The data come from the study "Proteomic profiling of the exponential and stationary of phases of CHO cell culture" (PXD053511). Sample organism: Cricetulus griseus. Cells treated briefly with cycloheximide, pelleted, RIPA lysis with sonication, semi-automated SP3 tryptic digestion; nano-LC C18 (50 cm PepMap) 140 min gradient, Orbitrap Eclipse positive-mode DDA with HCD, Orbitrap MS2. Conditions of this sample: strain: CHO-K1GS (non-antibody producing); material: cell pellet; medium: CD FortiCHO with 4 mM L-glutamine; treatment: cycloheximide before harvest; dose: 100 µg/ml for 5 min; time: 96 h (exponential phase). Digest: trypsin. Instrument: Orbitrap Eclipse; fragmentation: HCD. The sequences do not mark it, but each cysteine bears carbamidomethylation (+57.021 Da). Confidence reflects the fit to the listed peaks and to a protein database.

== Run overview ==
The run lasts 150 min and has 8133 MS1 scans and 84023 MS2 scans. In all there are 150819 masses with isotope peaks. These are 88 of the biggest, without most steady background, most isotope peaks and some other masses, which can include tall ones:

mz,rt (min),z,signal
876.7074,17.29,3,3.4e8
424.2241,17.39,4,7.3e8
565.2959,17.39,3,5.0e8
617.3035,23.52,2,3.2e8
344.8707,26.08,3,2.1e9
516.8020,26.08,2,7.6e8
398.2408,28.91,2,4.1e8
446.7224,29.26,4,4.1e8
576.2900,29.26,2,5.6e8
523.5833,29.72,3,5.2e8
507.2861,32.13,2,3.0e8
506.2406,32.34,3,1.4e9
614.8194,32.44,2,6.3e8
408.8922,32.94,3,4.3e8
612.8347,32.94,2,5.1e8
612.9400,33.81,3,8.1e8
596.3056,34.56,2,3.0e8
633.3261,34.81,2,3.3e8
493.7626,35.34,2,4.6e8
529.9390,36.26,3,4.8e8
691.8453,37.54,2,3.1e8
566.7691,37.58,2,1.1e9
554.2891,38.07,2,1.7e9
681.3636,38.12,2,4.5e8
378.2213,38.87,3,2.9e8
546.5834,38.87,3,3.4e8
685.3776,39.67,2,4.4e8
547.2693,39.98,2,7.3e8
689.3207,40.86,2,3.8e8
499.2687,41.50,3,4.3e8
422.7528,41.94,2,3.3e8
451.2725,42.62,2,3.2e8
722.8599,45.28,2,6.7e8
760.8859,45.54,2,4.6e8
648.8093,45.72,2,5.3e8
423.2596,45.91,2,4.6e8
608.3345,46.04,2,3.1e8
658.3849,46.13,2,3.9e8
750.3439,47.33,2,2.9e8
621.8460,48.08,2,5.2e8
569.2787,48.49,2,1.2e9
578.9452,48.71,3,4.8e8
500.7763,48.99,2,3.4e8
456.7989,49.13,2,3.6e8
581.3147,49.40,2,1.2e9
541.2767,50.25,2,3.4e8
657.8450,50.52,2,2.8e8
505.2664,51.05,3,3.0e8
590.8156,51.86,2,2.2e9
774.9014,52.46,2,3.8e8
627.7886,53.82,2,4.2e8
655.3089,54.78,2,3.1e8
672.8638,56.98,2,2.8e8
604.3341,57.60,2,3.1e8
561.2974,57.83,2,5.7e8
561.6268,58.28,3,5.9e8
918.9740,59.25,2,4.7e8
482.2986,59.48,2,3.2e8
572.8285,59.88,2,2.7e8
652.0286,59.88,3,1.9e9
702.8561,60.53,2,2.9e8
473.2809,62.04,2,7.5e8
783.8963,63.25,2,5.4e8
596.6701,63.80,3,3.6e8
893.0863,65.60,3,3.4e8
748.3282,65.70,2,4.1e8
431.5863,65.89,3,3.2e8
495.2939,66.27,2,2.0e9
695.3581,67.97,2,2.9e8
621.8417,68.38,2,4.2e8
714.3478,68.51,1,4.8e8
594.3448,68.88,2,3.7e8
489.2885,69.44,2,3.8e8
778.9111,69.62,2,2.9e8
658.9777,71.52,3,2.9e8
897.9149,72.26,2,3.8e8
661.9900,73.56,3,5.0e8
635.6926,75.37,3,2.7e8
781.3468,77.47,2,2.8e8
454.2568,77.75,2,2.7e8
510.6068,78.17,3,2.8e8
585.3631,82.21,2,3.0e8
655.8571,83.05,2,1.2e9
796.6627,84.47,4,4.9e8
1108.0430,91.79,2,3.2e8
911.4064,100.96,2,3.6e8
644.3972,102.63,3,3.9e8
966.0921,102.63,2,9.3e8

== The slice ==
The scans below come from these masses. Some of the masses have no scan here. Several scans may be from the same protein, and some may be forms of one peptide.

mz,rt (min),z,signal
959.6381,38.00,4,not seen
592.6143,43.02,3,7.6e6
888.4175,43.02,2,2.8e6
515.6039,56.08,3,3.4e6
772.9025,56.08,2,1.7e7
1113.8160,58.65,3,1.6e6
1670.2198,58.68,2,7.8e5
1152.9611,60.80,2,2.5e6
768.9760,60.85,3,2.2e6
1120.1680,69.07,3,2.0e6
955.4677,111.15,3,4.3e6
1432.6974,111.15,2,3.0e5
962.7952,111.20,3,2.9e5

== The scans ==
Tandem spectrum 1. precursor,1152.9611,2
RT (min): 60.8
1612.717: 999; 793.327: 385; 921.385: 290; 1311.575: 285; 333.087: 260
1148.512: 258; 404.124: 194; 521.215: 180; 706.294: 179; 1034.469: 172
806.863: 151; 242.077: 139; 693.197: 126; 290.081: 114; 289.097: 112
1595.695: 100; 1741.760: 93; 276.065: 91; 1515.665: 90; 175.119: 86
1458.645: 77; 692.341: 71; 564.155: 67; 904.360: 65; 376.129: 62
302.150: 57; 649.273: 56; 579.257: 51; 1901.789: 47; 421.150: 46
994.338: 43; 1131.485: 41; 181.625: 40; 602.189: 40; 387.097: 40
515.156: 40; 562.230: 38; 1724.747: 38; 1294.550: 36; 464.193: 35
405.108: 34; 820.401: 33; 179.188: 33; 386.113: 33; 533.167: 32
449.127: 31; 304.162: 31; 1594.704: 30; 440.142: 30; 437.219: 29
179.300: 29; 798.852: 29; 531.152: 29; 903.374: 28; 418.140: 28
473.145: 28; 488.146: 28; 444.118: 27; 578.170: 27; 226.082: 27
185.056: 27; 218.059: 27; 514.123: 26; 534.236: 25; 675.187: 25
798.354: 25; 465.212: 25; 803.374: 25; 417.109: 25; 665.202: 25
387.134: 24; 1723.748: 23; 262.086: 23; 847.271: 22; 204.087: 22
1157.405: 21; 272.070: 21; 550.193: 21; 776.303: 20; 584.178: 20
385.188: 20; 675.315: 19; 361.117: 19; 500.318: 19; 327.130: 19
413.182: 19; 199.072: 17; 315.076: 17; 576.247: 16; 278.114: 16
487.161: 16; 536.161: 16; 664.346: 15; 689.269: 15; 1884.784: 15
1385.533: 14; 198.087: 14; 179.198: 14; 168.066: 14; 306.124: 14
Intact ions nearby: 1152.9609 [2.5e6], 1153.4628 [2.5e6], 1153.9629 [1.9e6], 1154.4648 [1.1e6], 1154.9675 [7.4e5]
Peak labels:
* 175.119 = y1
* 218.059 = internal-CG
* 262.086 = internal-CE-CO
* 272.070 = internal-CE-H2O
* 276.065 = b2
* 278.114 = internal-YN
* 289.097 = internal-CGA
* 290.081 = internal-CE
* 302.150 = internal-PGF
* 304.162 = y2
* 315.076 = b3-H2O
* 333.087 = b3
* 361.117 = internal-ACE
* 376.129 = a4
* 386.113 = b4-H2O
* 387.134 = internal-CEP
* 404.124 = b4
* 418.140 = internal-GACE
* 449.127 = internal-CGAC
* 464.193 = y3
* 465.212 = internal-PGFY
* 521.215 = y4
* 536.161 = a5
* 564.155 = b5
* 579.257 = internal-PGFYN
* 649.273 = y5
* 665.202 = a6
* 675.187 = b6-H2O
* 689.269 = y6-NH3
* 692.341 = internal-PGFYNL
* 693.197 = b6
* 706.294 = y6
* 776.303 = y7-NH3
* 793.327 = y7
* 798.354 = y14-NH3++
* 798.852 = y14-NH3++ iso1
* 806.863 = y14++
* 847.271 = b8
* 903.374 = y8-H2O
* 904.360 = y8-NH3
* 921.385 = y8
* 994.338 = b9
* 1034.469 = y9
* 1131.485 = y10-NH3
* 1148.512 = y10
* 1157.405 = b10
* 1294.550 = y11-NH3
* 1311.575 = y11
* 1458.645 = y12
* 1515.665 = y13
* 1594.704 = y14-H2O
* 1595.695 = y14-NH3
* 1612.717 = y14
* 1723.748 = y15-H2O
* 1724.747 = y15-NH3
* 1741.760 = y15
* 1901.789 = y16
Best hit: DCGACEPGFYNLQSGQGCER
Certainty: 0.99
Other contenders: nothing close
Source protein: Laminin subunit gamma-1 (Lamc1, A0A8C2LYC0)

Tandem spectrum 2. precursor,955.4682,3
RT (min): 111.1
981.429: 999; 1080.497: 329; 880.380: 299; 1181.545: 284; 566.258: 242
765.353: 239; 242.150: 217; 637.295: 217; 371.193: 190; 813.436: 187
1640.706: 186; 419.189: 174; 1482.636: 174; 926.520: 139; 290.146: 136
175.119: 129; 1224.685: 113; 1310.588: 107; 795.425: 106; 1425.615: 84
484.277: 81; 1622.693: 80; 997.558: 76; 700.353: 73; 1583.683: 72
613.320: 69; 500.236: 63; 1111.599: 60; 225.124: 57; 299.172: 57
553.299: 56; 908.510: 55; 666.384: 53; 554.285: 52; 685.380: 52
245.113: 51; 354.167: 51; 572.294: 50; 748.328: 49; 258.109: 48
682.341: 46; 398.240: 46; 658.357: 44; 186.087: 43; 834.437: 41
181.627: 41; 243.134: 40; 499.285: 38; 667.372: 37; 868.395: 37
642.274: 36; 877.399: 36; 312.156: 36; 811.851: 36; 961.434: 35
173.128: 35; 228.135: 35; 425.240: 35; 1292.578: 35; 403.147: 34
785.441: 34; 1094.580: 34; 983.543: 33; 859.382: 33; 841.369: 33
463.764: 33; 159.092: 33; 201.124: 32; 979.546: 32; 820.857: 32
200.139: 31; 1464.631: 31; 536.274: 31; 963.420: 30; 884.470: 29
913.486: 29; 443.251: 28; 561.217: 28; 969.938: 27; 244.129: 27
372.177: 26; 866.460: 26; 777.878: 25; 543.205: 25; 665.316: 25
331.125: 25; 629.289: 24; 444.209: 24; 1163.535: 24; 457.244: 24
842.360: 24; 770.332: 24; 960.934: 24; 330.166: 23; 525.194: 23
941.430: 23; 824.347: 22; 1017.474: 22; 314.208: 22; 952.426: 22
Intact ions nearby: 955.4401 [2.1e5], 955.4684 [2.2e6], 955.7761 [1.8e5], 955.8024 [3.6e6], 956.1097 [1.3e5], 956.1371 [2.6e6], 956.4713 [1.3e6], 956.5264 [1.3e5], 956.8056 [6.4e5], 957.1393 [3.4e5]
Peak labels:
* 173.128 = internal-SL-CO
* 175.119 = y1
* 186.087 = internal-AN
* 200.139 = internal-NL-CO
* 201.124 = internal-SL
* 225.124 = b2-NH3
* 228.135 = internal-NL
* 242.150 = b2
* 243.134 = internal-EL
* 258.109 = internal-QE
* 290.146 = y2
* 299.172 = internal-IAN
* 312.156 = internal-LES-H2O
* 314.208 = internal-SLI
* 330.166 = internal-LES
* 331.125 = internal-GTGD
* 354.167 = b3-NH3
* 371.193 = b3
* 372.177 = internal-ELE
* 403.147 = internal-TGDE
* 419.189 = y3
* 443.251 = internal-LESL
* 444.209 = internal-VTDQ
* 484.277 = b4
* 500.236 = internal-QELE
* 566.258 = y4
* 613.320 = b5
* 637.295 = y5
* 682.341 = b6-H2O
* 700.353 = b6
* 748.328 = y6-NH3
* 765.353 = y6
* 785.441 = a7
* 795.425 = b7-H2O
* 811.851 = y15-H2O++
* 813.436 = b7
* 820.857 = y15++
* 868.395 = y16-H2O++
* 877.399 = y16++
* 880.380 = y7
* 908.510 = b8-H2O
* 926.520 = b8
* 960.934 = y18-H2O++
* 961.434 = y18-NH3++
* 963.420 = y8-H2O
* 969.938 = y18++
* 979.546 = b9-H2O
* 981.429 = y8
* 997.558 = b9
* 1017.474 = y19-H2O++
* 1080.497 = y9
* 1094.580 = b10-NH3
* 1111.599 = b10
* 1163.535 = y10-H2O
* 1181.545 = y10
* 1224.685 = b11
* 1292.578 = y11-H2O
* 1310.588 = y11
* 1425.615 = y12
* 1464.631 = y13-H2O
* 1482.636 = y13
* 1583.683 = y14
* 1622.693 = y15-H2O
* 1640.706 = y15
Best hit: LQELESLIANLGTGDETVTDQAFEDR
Certainty: 0.99
Other contenders: nothing close
Source protein: Laminin subunit gamma-1 (Lamc1, A0A8C2LYC0)

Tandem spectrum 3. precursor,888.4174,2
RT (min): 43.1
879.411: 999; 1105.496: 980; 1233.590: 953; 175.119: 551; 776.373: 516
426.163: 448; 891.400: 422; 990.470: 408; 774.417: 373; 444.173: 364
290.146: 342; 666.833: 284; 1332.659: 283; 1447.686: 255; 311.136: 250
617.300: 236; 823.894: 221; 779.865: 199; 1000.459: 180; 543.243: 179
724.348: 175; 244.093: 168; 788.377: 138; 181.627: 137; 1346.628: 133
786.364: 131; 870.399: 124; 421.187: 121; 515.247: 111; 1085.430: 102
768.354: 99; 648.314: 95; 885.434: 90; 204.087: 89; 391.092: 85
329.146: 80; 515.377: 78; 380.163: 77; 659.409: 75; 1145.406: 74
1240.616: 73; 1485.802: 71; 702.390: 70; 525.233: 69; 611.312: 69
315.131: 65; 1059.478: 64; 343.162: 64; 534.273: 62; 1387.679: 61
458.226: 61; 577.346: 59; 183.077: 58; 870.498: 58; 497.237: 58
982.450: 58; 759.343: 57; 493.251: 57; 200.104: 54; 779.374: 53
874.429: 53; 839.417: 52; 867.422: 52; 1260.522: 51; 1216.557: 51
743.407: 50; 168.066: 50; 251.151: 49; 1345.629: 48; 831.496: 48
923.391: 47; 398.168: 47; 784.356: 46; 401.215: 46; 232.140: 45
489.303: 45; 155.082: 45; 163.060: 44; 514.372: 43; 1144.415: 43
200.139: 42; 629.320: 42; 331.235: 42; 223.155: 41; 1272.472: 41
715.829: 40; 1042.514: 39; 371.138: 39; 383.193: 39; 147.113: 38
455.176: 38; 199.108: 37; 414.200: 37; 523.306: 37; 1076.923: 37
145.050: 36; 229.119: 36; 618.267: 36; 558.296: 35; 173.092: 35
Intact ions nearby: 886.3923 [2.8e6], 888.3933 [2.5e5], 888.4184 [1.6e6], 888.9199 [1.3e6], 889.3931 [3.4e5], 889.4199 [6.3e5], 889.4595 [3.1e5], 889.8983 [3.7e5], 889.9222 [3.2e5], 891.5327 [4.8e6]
Peak labels:
* 173.092 = a2
* 175.119 = y1
* 183.077 = b2-H2O
* 200.104 = internal-AQ
* 244.093 = internal-QD
* 290.146 = y2
* 311.136 = b3-H2O
* 315.131 = internal-AQD
* 329.146 = b3
* 343.162 = internal-QDV
* 414.200 = internal-AQDV
* 421.187 = y3
* 426.163 = b4-H2O
* 444.173 = b4
* 458.226 = internal-DVKD
* 515.247 = a5
* 525.233 = b5-H2O
* 534.273 = y4
* 543.243 = b5
* 617.300 = y10++
* 648.314 = y5
* 666.833 = y11++
* 715.829 = y12-NH3++
* 724.348 = y12++
* 759.343 = y6-NH3
* 768.354 = b7-H2O
* 776.373 = y6
* 779.374 = y13-H2O++
* 779.865 = y13-NH3++
* 786.364 = b7
* 788.377 = y13++
* 823.894 = y14++
* 867.422 = b8-H2O
* 879.411 = precursor-H2O++
* 885.434 = b8
* 891.400 = y7
* 982.450 = b9-H2O
* 990.470 = y8
* 1000.459 = b9
* 1105.496 = y9
* 1216.557 = y10-NH3
* 1233.590 = y10
* 1332.659 = y11
* 1447.686 = y12
Best hit: EAQDVKDVDQNLMDR
Certainty: 0.99
Other contenders: nothing close
Source protein: Laminin subunit gamma-1 (Lamc1, A0A8C2LYC0)

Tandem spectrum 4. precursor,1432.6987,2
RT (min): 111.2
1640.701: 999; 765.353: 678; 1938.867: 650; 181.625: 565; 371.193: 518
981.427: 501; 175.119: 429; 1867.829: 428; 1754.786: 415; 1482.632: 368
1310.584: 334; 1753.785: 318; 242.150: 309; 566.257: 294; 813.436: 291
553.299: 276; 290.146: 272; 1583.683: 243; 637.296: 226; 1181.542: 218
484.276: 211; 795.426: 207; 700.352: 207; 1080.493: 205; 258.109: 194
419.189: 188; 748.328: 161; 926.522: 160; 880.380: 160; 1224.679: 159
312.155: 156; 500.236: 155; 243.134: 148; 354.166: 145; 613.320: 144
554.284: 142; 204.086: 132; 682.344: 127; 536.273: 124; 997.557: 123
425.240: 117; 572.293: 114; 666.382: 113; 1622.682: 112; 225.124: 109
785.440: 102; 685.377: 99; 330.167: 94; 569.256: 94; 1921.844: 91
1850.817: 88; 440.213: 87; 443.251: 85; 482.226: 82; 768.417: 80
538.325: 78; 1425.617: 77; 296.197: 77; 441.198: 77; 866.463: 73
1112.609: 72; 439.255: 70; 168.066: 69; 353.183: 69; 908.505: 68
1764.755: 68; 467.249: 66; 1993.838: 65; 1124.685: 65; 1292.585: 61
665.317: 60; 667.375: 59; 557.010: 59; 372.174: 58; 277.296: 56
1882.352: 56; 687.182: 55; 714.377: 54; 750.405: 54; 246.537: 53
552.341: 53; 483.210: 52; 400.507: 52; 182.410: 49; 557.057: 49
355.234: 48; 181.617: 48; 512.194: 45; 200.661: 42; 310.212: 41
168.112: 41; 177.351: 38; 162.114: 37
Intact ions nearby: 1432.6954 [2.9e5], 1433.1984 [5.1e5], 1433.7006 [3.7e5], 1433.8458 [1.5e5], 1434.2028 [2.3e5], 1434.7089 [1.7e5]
Same neutral mass as scan 2, at another charge and at about the same time. Shared peaks include scan 2's y8, y9, y10, y11, y12, y13, y14 and y15.
Peak labels:
* 175.119 = y1
* 225.124 = b2-NH3
* 242.150 = b2
* 243.134 = internal-EL
* 258.109 = internal-QE
* 290.146 = y2
* 312.155 = internal-LES-H2O
* 330.167 = internal-LES
* 353.183 = b3-H2O
* 354.166 = b3-NH3
* 371.193 = b3
* 372.174 = internal-ELE
* 419.189 = y3
* 443.251 = internal-LESL
* 467.249 = b4-NH3
* 484.276 = b4
* 500.236 = internal-QELE
* 566.257 = y4
* 613.320 = b5
* 637.296 = y5
* 682.344 = b6-H2O
* 700.352 = b6
* 748.328 = y6-NH3
* 765.353 = y6
* 785.440 = a7
* 795.426 = b7-H2O
* 813.436 = b7
* 880.380 = y7
* 908.505 = b8-H2O
* 926.522 = b8
* 981.427 = y8
* 997.557 = b9
* 1080.493 = y9
* 1181.542 = y10
* 1224.679 = b11
* 1292.585 = y11-H2O
* 1310.584 = y11
* 1425.617 = y12
* 1482.632 = y13
* 1583.683 = y14
* 1622.682 = y15-H2O
* 1640.701 = y15
* 1753.785 = y16
* 1754.786 = y16 iso1
* 1850.817 = y17-NH3
* 1867.829 = y17
* 1921.844 = y18-NH3
* 1938.867 = y18
Best hit: LQELESLIANLGTGDETVTDQAFEDR
Certainty: 0.99
Other contenders: nothing close
Source protein: Laminin subunit gamma-1 (Lamc1, A0A8C2LYC0)

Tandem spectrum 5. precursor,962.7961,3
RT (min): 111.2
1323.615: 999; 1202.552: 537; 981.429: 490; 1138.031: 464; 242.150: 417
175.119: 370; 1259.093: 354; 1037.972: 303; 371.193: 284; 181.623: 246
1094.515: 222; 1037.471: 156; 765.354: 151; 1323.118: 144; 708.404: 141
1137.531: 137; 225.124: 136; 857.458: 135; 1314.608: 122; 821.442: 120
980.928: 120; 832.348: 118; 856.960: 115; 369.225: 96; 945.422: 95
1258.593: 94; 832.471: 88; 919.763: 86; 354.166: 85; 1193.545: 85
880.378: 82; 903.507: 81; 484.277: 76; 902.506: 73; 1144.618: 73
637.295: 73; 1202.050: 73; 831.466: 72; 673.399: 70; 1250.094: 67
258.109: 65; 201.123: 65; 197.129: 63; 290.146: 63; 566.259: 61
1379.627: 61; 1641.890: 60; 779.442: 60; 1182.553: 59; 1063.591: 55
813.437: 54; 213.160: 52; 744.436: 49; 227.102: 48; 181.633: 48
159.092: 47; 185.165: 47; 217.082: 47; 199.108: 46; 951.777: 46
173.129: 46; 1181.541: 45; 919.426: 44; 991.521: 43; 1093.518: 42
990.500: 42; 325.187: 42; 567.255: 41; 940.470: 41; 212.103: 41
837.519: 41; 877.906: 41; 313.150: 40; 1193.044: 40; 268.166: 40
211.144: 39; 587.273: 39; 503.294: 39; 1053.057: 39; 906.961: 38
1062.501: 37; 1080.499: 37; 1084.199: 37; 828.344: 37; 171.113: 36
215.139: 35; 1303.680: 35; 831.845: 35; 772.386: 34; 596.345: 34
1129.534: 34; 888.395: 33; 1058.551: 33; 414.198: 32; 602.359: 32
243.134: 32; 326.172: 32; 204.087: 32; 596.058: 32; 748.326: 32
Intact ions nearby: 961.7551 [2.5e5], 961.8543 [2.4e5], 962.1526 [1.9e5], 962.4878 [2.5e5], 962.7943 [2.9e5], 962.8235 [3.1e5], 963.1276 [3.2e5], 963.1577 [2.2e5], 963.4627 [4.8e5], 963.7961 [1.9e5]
Compared with scan 4, the neutral mass is about 21.98 Da heavier. The peaks in common include scan 4's y2, y4, y5, y6, y7, y8, y9 and y10.
Peak labels:
* 175.119 = y1
* 225.124 = b2-NH3
* 242.150 = b2
* 290.146 = y2
* 354.166 = b3-NH3
* 371.193 = b3
* 484.277 = b4
* 566.259 = y4
* 637.295 = y5
* 748.326 = y6-NH3
* 765.354 = y6
* 813.437 = b7
* 831.845 = y15++
* 880.378 = y7
* 888.395 = y16++
* 980.928 = y18++
* 981.429 = y8
* 1037.471 = y19++
* 1037.972 = y19++ iso1
* 1080.499 = y9
* 1137.531 = y21++
* 1181.541 = y10
* 1182.553 = y10 iso1
* 1193.044 = y22-H2O++
* 1193.545 = y22-NH3++
* 1202.050 = y22++
* 1258.593 = y23++
* 1314.608 = y24-NH3++
* 1323.118 = y24++
Best hit: LQELESLIANLGTGDETVTDQAFEDR + a sodium ion in place of a proton (+21.982 Da) (site open)
Certainty: 0.90
Other contenders: nothing close
Source protein: Laminin subunit gamma-1 (Lamc1, A0A8C2LYC0)

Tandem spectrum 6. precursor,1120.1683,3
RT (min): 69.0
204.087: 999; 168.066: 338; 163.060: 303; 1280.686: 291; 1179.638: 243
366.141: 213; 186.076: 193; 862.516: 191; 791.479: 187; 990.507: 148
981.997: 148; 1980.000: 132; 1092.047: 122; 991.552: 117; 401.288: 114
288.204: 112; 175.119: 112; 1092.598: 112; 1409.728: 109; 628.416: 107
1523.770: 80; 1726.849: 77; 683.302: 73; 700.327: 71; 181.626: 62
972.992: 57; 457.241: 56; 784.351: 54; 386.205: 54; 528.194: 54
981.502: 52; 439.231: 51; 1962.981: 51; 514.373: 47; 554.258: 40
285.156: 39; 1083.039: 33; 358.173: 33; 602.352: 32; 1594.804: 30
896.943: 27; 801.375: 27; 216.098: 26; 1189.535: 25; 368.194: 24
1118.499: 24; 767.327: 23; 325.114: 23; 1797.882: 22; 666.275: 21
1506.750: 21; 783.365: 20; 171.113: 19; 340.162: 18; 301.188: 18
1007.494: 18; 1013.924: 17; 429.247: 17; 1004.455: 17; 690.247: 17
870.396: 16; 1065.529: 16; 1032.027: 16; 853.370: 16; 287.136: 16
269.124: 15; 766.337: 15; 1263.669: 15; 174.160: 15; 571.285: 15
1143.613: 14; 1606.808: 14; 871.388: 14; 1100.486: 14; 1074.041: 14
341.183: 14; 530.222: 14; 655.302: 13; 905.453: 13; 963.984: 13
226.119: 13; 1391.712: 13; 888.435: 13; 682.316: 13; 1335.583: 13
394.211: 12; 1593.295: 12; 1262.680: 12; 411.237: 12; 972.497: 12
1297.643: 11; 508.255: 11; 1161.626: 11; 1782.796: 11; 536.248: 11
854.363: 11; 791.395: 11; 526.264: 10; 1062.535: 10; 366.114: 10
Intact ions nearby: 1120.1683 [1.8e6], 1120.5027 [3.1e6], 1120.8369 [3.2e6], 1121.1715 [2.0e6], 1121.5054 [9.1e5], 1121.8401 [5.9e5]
Peak labels:
* 168.066 = oxonium HexNAc-2H2O
* 171.113 = b2
* 175.119 = y1
* 186.076 = oxonium HexNAc-H2O
* 204.087 = oxonium HexNAc
* 216.098 = internal-NT
* 269.124 = internal-ANT-H2O
* 285.156 = b3
* 287.136 = internal-ANT
* 288.204 = y2
* 358.173 = internal-ANTA
* 366.141 = oxonium HexHexNAc
* 368.194 = b4-H2O
* 386.205 = b4
* 401.288 = y3
* 429.247 = a5
* 439.231 = b5-H2O
* 457.241 = b5
* 514.373 = y4
* 528.194 = oxonium Hex2HexNAc
* 554.258 = b6-NH3
* 571.285 = b6
* 628.416 = y5
* 682.316 = b7-H2O
* 683.302 = b7-NH3
* 700.327 = b7
* 783.365 = b8-H2O
* 784.351 = b8-NH3
* 791.479 = y6
* 801.375 = b8
* 862.516 = y7
* 870.396 = b9-H2O
* 871.388 = b9-NH3
* 896.943 = y16-NH3++
* 905.453 = y16++
* 990.507 = Y0++
* 991.552 = y8
* 1092.047 = Y1++
* 1092.598 = y9
* 1100.486 = b11-H2O
* 1118.499 = b11
* 1161.626 = y10-H2O
* 1179.638 = y10
* 1189.535 = b12
* 1262.680 = y11-H2O
* 1263.669 = y11-NH3
* 1280.686 = y11
* 1335.583 = b13-NH3
* 1391.712 = y12-H2O
* 1409.728 = y12
* 1506.750 = y13-NH3
* 1523.770 = y13
* 1594.804 = y14
* 1980.000 = Y0
Best hit: VANTAN(+1378.48)ETSTEAYNLLLR
Certainty: 0.90
Other contenders: nothing close
Source protein: Laminin subunit gamma-1 (Lamc1, A0A8C2LYC0)

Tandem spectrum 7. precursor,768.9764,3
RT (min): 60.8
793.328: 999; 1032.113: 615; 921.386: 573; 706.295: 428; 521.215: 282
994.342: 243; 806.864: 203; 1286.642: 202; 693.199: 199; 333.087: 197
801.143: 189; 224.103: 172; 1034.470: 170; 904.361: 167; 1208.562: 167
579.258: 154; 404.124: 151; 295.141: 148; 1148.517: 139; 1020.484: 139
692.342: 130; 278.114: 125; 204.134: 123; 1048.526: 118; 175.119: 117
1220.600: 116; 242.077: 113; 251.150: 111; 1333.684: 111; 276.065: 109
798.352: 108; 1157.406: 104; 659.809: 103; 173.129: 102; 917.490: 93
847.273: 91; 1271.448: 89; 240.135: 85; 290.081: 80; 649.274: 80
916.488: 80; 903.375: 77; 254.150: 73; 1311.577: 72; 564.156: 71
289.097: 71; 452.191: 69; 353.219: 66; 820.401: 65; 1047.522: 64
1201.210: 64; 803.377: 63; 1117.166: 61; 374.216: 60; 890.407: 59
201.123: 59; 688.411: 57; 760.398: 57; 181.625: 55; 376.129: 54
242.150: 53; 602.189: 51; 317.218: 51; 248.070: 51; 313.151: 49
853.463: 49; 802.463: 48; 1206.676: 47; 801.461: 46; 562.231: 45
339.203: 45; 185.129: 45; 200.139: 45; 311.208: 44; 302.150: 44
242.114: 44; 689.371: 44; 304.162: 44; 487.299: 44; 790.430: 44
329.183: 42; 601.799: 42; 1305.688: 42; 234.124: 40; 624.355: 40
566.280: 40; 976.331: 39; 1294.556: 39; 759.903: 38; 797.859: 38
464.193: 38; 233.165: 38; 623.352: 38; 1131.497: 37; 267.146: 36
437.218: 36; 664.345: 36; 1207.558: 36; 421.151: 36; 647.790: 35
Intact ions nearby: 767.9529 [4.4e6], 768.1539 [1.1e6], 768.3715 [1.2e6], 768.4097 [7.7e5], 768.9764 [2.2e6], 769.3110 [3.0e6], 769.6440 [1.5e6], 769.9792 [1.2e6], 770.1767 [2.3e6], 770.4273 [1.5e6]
The same neutral mass as scan 1, at another charge and at about the same time. The peaks in common include that scan's y5, y6, y7, y8, y9, y10, y11 and y14++.
Peak labels:
* 175.119 = y1
* 242.150 = internal-LQ
* 248.070 = a2
* 276.065 = b2
* 278.114 = internal-YN
* 289.097 = internal-CGA
* 290.081 = internal-CE
* 302.150 = internal-PGF
* 304.162 = y2
* 329.183 = internal-LQS
* 333.087 = b3
* 376.129 = a4
* 404.124 = b4
* 452.191 = y8-H2O++
* 464.193 = y3
* 521.215 = y4
* 564.156 = b5
* 579.258 = internal-PGFYN
* 649.274 = y5
* 692.342 = internal-PGFYNL
* 693.199 = b6
* 706.295 = y6
* 793.328 = y7
* 797.859 = y14-H2O++
* 798.352 = y14-NH3++
* 806.864 = y14++
* 847.273 = b8
* 903.375 = y8-H2O
* 904.361 = y8-NH3
* 921.386 = y8
* 976.331 = b9-H2O
* 994.342 = b9
* 1034.470 = y9
* 1131.497 = y10-NH3
* 1148.517 = y10
* 1157.406 = b10
* 1271.448 = b11
* 1294.556 = y11-NH3
* 1311.577 = y11
Best hit: DCGACEPGFYNLQSGQGCER
Certainty: 0.99
Other contenders: nothing close
Source protein: Laminin subunit gamma-1 (Lamc1, A0A8C2LYC0)

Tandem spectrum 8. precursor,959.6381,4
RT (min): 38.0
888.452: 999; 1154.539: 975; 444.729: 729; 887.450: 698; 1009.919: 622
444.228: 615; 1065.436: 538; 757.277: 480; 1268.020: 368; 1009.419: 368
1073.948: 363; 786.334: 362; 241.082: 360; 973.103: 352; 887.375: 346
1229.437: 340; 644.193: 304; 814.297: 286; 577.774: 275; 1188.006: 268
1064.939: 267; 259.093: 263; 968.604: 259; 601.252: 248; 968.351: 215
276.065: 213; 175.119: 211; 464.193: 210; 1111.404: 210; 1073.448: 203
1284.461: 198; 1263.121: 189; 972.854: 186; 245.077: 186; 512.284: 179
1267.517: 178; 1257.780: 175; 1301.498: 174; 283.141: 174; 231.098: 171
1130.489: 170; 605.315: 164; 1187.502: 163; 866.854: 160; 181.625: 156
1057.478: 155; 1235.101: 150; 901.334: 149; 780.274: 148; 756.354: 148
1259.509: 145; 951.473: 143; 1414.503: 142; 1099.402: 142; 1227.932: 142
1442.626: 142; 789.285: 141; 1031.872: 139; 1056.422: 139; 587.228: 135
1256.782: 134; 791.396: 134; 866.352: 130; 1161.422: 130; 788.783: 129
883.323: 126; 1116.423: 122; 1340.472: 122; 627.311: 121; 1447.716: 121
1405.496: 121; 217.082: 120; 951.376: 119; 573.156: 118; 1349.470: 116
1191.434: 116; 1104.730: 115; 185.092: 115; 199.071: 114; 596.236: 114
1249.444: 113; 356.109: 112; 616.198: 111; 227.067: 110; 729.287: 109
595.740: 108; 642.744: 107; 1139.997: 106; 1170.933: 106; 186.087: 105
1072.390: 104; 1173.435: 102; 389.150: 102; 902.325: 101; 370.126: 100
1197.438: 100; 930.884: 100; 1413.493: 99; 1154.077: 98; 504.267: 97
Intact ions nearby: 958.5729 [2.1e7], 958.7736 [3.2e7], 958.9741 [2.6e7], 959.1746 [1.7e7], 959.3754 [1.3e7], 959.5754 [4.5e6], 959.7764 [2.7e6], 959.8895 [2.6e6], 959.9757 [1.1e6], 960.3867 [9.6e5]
Peak labels:
* 175.119 = y1
* 276.065 = b2
* 283.141 = internal-QPG
* 389.150 = internal-CDI
* 464.193 = y3
* 573.156 = b4
* 577.774 = y10++
* 587.228 = b11++
* 601.252 = y4
* 616.198 = a5
* 642.744 = b12-NH3++
* 644.193 = b5
* 729.287 = a6
* 757.277 = b6
* 780.274 = b14-NH3++
* 786.334 = y6
* 788.783 = b14++
* 789.285 = b14++ iso1
* 814.297 = b7
* 866.352 = y14++
* 866.854 = y14++ iso1
* 883.323 = b8-H2O
* 887.375 = y7
* 901.334 = b8
* 1009.419 = y17++
* 1009.919 = y17++ iso1
* 1057.478 = y9
* 1064.939 = y18-NH3++
* 1065.436 = y18-NH3++ iso1
* 1073.448 = y18++
* 1073.948 = y18++ iso1
* 1099.402 = b10-NH3
* 1116.423 = b10
* 1154.539 = y10
* 1173.435 = b11
* 1187.502 = y20++
* 1188.006 = y20++ iso1
* 1267.517 = y21++
* 1268.020 = y21++ iso1
* 1301.498 = b12
* 1442.626 = y12
Best hit: CDCHALGSTNGQCDIQTGQCECQPGITGQHCER via the M+1 peak
Certainty: 0.98
Other contenders: nothing close
Source protein: Laminin subunit gamma-1 (Lamc1, A0A8C2LYC0)

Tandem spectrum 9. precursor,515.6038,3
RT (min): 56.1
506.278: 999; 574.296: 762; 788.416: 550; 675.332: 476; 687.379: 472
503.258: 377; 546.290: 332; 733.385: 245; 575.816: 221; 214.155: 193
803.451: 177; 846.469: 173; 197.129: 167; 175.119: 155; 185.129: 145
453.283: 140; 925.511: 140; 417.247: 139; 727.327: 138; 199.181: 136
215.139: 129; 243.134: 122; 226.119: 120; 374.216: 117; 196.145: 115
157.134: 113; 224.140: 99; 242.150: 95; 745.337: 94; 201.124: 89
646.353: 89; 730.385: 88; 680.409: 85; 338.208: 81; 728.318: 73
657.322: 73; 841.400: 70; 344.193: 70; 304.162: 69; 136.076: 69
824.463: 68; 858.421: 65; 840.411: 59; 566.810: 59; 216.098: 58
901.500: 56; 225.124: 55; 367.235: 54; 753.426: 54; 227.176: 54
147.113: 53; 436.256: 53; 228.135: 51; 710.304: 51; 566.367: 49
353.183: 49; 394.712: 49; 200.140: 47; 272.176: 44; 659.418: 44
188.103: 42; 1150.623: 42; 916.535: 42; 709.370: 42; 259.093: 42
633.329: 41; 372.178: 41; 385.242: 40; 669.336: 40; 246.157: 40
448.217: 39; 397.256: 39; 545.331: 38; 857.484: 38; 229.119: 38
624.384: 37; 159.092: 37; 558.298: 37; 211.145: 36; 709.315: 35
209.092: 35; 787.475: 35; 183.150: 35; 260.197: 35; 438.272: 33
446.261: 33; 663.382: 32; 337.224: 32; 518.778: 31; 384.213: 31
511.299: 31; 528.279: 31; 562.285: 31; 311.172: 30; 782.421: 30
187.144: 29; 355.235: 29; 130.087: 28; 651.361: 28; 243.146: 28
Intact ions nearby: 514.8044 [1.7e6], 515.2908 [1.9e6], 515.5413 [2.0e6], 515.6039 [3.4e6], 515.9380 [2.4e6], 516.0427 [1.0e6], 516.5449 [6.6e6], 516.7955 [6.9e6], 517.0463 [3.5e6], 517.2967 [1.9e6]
Peak labels:
* 175.119 = y1
* 188.103 = a2
* 216.098 = b2
* 246.157 = y2
* 311.172 = b3-H2O
* 344.193 = y6++
* 355.235 = internal-GILA
* 372.178 = internal-IEE
* 374.216 = y3
* 385.242 = internal-TGIL
* 503.258 = y4
* 574.296 = y5
* 687.379 = y6
* 727.327 = b7-H2O
* 728.318 = b7-NH3
* 745.337 = b7
* 840.411 = b8-H2O
* 841.400 = b8-NH3
* 857.484 = y8
* 858.421 = b8
Best hit: NTIEETGILAEQAR
Certainty: 0.99
Other contenders: nothing close
Source protein: Laminin subunit gamma-1 (Lamc1, A0A8C2LYC0)
Probable second peptide in the scan: NKPIINIDPQTAELNHLK, charge 4, m/z 515.29; its peaks: y1 147.113, b2 243.146, y2 260.197, y3 397.256, b4 453.283, y4 511.299, b5 566.367, y5 624.384, b6 680.409, y6 753.426, y7 824.463, y8 925.511, y10 1150.623

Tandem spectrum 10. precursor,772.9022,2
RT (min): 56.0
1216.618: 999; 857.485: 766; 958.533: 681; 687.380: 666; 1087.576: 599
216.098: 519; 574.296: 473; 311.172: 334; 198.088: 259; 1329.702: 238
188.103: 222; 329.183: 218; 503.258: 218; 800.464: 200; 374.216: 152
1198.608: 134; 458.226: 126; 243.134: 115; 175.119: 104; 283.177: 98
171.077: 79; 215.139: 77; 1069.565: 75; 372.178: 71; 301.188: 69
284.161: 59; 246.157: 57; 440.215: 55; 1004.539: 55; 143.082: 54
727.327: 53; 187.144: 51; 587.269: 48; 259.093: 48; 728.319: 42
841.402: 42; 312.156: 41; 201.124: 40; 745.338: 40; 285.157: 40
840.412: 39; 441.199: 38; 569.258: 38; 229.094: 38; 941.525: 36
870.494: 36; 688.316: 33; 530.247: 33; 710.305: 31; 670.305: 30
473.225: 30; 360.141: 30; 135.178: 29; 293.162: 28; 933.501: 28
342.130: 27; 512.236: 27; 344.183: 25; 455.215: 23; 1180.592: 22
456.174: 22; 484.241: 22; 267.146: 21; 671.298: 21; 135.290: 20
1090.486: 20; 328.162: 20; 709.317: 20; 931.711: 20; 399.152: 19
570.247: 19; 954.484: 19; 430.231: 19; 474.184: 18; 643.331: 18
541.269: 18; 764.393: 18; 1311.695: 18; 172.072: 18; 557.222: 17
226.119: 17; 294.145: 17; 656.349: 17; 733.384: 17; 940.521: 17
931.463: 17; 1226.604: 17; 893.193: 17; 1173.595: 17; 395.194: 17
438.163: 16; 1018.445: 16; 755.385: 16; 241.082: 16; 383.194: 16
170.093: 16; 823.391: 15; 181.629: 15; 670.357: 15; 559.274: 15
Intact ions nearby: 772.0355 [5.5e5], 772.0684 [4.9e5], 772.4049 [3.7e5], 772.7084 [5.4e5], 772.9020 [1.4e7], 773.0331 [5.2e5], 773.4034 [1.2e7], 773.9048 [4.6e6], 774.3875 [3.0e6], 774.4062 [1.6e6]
The same neutral mass as scan 9, in a different charge state and at about the same time. Recurring here: scan 9's b7, y1, y2, y3, y4, y5, y6 and y8.
Peak labels:
* 175.119 = y1
* 187.144 = internal-TI-CO
* 188.103 = a2
* 198.088 = b2-H2O
* 215.139 = internal-TI
* 216.098 = b2
* 241.082 = internal-EE-H2O
* 243.134 = internal-IE
* 246.157 = y2
* 259.093 = internal-EE
* 301.188 = a3
* 311.172 = b3-H2O
* 312.156 = b3-NH3
* 329.183 = b3
* 342.130 = internal-EET-H2O
* 344.183 = internal-TIE
* 360.141 = internal-EET
* 372.178 = internal-IEE
* 374.216 = y3
* 430.231 = a4
* 440.215 = b4-H2O
* 441.199 = b4-NH3
* 458.226 = b4
* 473.225 = internal-TIEE
* 503.258 = y4
* 559.274 = a5
* 569.258 = b5-H2O
* 570.247 = b5-NH3
* 574.296 = y5
* 587.269 = b5
* 656.349 = y12-H2O++
* 670.305 = b6-H2O
* 670.357 = y6-NH3
* 687.380 = y6
* 688.316 = b6
* 727.327 = b7-H2O
* 745.338 = b7
* 764.393 = precursor-NH3++
* 800.464 = y7
* 840.412 = b8-H2O
* 841.402 = b8-NH3
* 857.485 = y8
* 940.521 = y9-H2O
* 954.484 = b9-NH3
* 958.533 = y9
* 1069.565 = y10-H2O
* 1087.576 = y10
* 1198.608 = y11-H2O
* 1216.618 = y11
* 1311.695 = y12-H2O
* 1329.702 = y12
Best hit: NTIEETGILAEQAR
Certainty: 0.99
Other contenders: nothing close
Source protein: Laminin subunit gamma-1 (Lamc1, A0A8C2LYC0)

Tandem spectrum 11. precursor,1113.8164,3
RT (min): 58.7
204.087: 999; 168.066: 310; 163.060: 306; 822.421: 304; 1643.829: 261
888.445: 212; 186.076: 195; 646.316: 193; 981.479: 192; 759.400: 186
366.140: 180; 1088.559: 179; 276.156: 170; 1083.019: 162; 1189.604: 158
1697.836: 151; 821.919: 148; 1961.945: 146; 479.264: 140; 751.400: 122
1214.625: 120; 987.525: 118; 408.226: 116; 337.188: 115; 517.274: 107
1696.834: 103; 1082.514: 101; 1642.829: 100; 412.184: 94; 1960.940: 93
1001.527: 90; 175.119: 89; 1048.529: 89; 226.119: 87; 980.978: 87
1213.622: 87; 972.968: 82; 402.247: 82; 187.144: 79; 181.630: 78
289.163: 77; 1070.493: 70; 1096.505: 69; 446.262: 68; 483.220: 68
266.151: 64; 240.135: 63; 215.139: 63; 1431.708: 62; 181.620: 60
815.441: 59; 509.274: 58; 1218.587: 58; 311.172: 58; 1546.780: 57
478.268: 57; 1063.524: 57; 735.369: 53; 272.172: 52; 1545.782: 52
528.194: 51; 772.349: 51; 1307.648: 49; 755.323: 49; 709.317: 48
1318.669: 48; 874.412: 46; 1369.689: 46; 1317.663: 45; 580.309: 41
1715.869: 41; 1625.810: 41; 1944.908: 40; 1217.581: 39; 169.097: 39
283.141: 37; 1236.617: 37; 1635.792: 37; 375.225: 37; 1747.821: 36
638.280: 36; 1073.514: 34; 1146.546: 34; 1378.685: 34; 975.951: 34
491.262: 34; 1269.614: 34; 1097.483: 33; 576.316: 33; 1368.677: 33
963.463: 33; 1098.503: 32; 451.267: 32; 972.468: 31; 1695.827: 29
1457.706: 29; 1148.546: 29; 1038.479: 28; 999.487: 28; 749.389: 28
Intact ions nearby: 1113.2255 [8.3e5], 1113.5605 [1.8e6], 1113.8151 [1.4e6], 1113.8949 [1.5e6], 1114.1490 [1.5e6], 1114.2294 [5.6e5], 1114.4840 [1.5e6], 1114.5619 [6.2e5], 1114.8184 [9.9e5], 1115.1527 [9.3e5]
Peak labels:
* 168.066 = oxonium HexNAc-2H2O
* 175.119 = y1
* 186.076 = oxonium HexNAc-H2O
* 187.144 = a2
* 204.087 = oxonium HexNAc
* 215.139 = b2
* 289.163 = y2
* 366.140 = oxonium HexHexNAc
* 402.247 = y3
* 517.274 = y4
* 528.194 = oxonium Hex2HexNAc
* 646.316 = y5
* 755.323 = b7-NH3
* 759.400 = y6
* 772.349 = b7
* 888.445 = y7
* 980.978 = Y0++
* 981.479 = Y0++ iso1
* 1001.527 = y8
* 1073.514 = b10
* 1082.514 = Y1++
* 1083.019 = Y1++ iso1
* 1088.559 = y9
* 1189.604 = y10
* 1317.663 = y11
* 1318.669 = y11 iso1
* 1431.708 = y12
* 1960.940 = Y0
* 1961.945 = Y0 iso1
Best hit: TLEGEN(+1378.48)QTSLEIEDLNR
Certainty: 0.90
Other contenders: nothing close
Source protein: Laminin subunit gamma-1 (Lamc1, A0A8C2LYC0)

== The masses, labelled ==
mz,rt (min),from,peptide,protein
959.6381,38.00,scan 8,CDCHALGSTNGQCDIQTGQCECQPGITGQHCER via the M+1 peak,Lamc1
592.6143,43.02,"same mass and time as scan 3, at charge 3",EAQDVKDVDQNLMDR,Lamc1
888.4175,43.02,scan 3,EAQDVKDVDQNLMDR,Lamc1
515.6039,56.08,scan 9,NTIEETGILAEQAR,Lamc1
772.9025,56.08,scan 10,NTIEETGILAEQAR,Lamc1
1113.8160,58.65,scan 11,TLEGEN(+1378.48)QTSLEIEDLNR,Lamc1
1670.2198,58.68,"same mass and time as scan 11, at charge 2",TLEGEN(+1378.48)QTSLEIEDLNR,Lamc1
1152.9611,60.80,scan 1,DCGACEPGFYNLQSGQGCER,Lamc1
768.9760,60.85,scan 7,DCGACEPGFYNLQSGQGCER,Lamc1
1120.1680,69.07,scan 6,VANTAN(+1378.48)ETSTEAYNLLLR,Lamc1
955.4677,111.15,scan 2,LQELESLIANLGTGDETVTDQAFEDR,Lamc1
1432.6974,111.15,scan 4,LQELESLIANLGTGDETVTDQAFEDR,Lamc1
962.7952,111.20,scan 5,"LQELESLIANLGTGDETVTDQAFEDR plus a sodium ion in place of a proton (+21.982 Da), site not determined",Lamc1

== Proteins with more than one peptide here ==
- Scans 1, 2, 3, 4, 5, 6, 7, 8, 9, 10 and 11: 7 peptides of Laminin subunit gamma-1 (Lamc1, A0A8C2LYC0). These scans cover residues 913-965, 1047-1072, 1086-1100, 1120-1133 and 1198-1232 of its 1607 residues.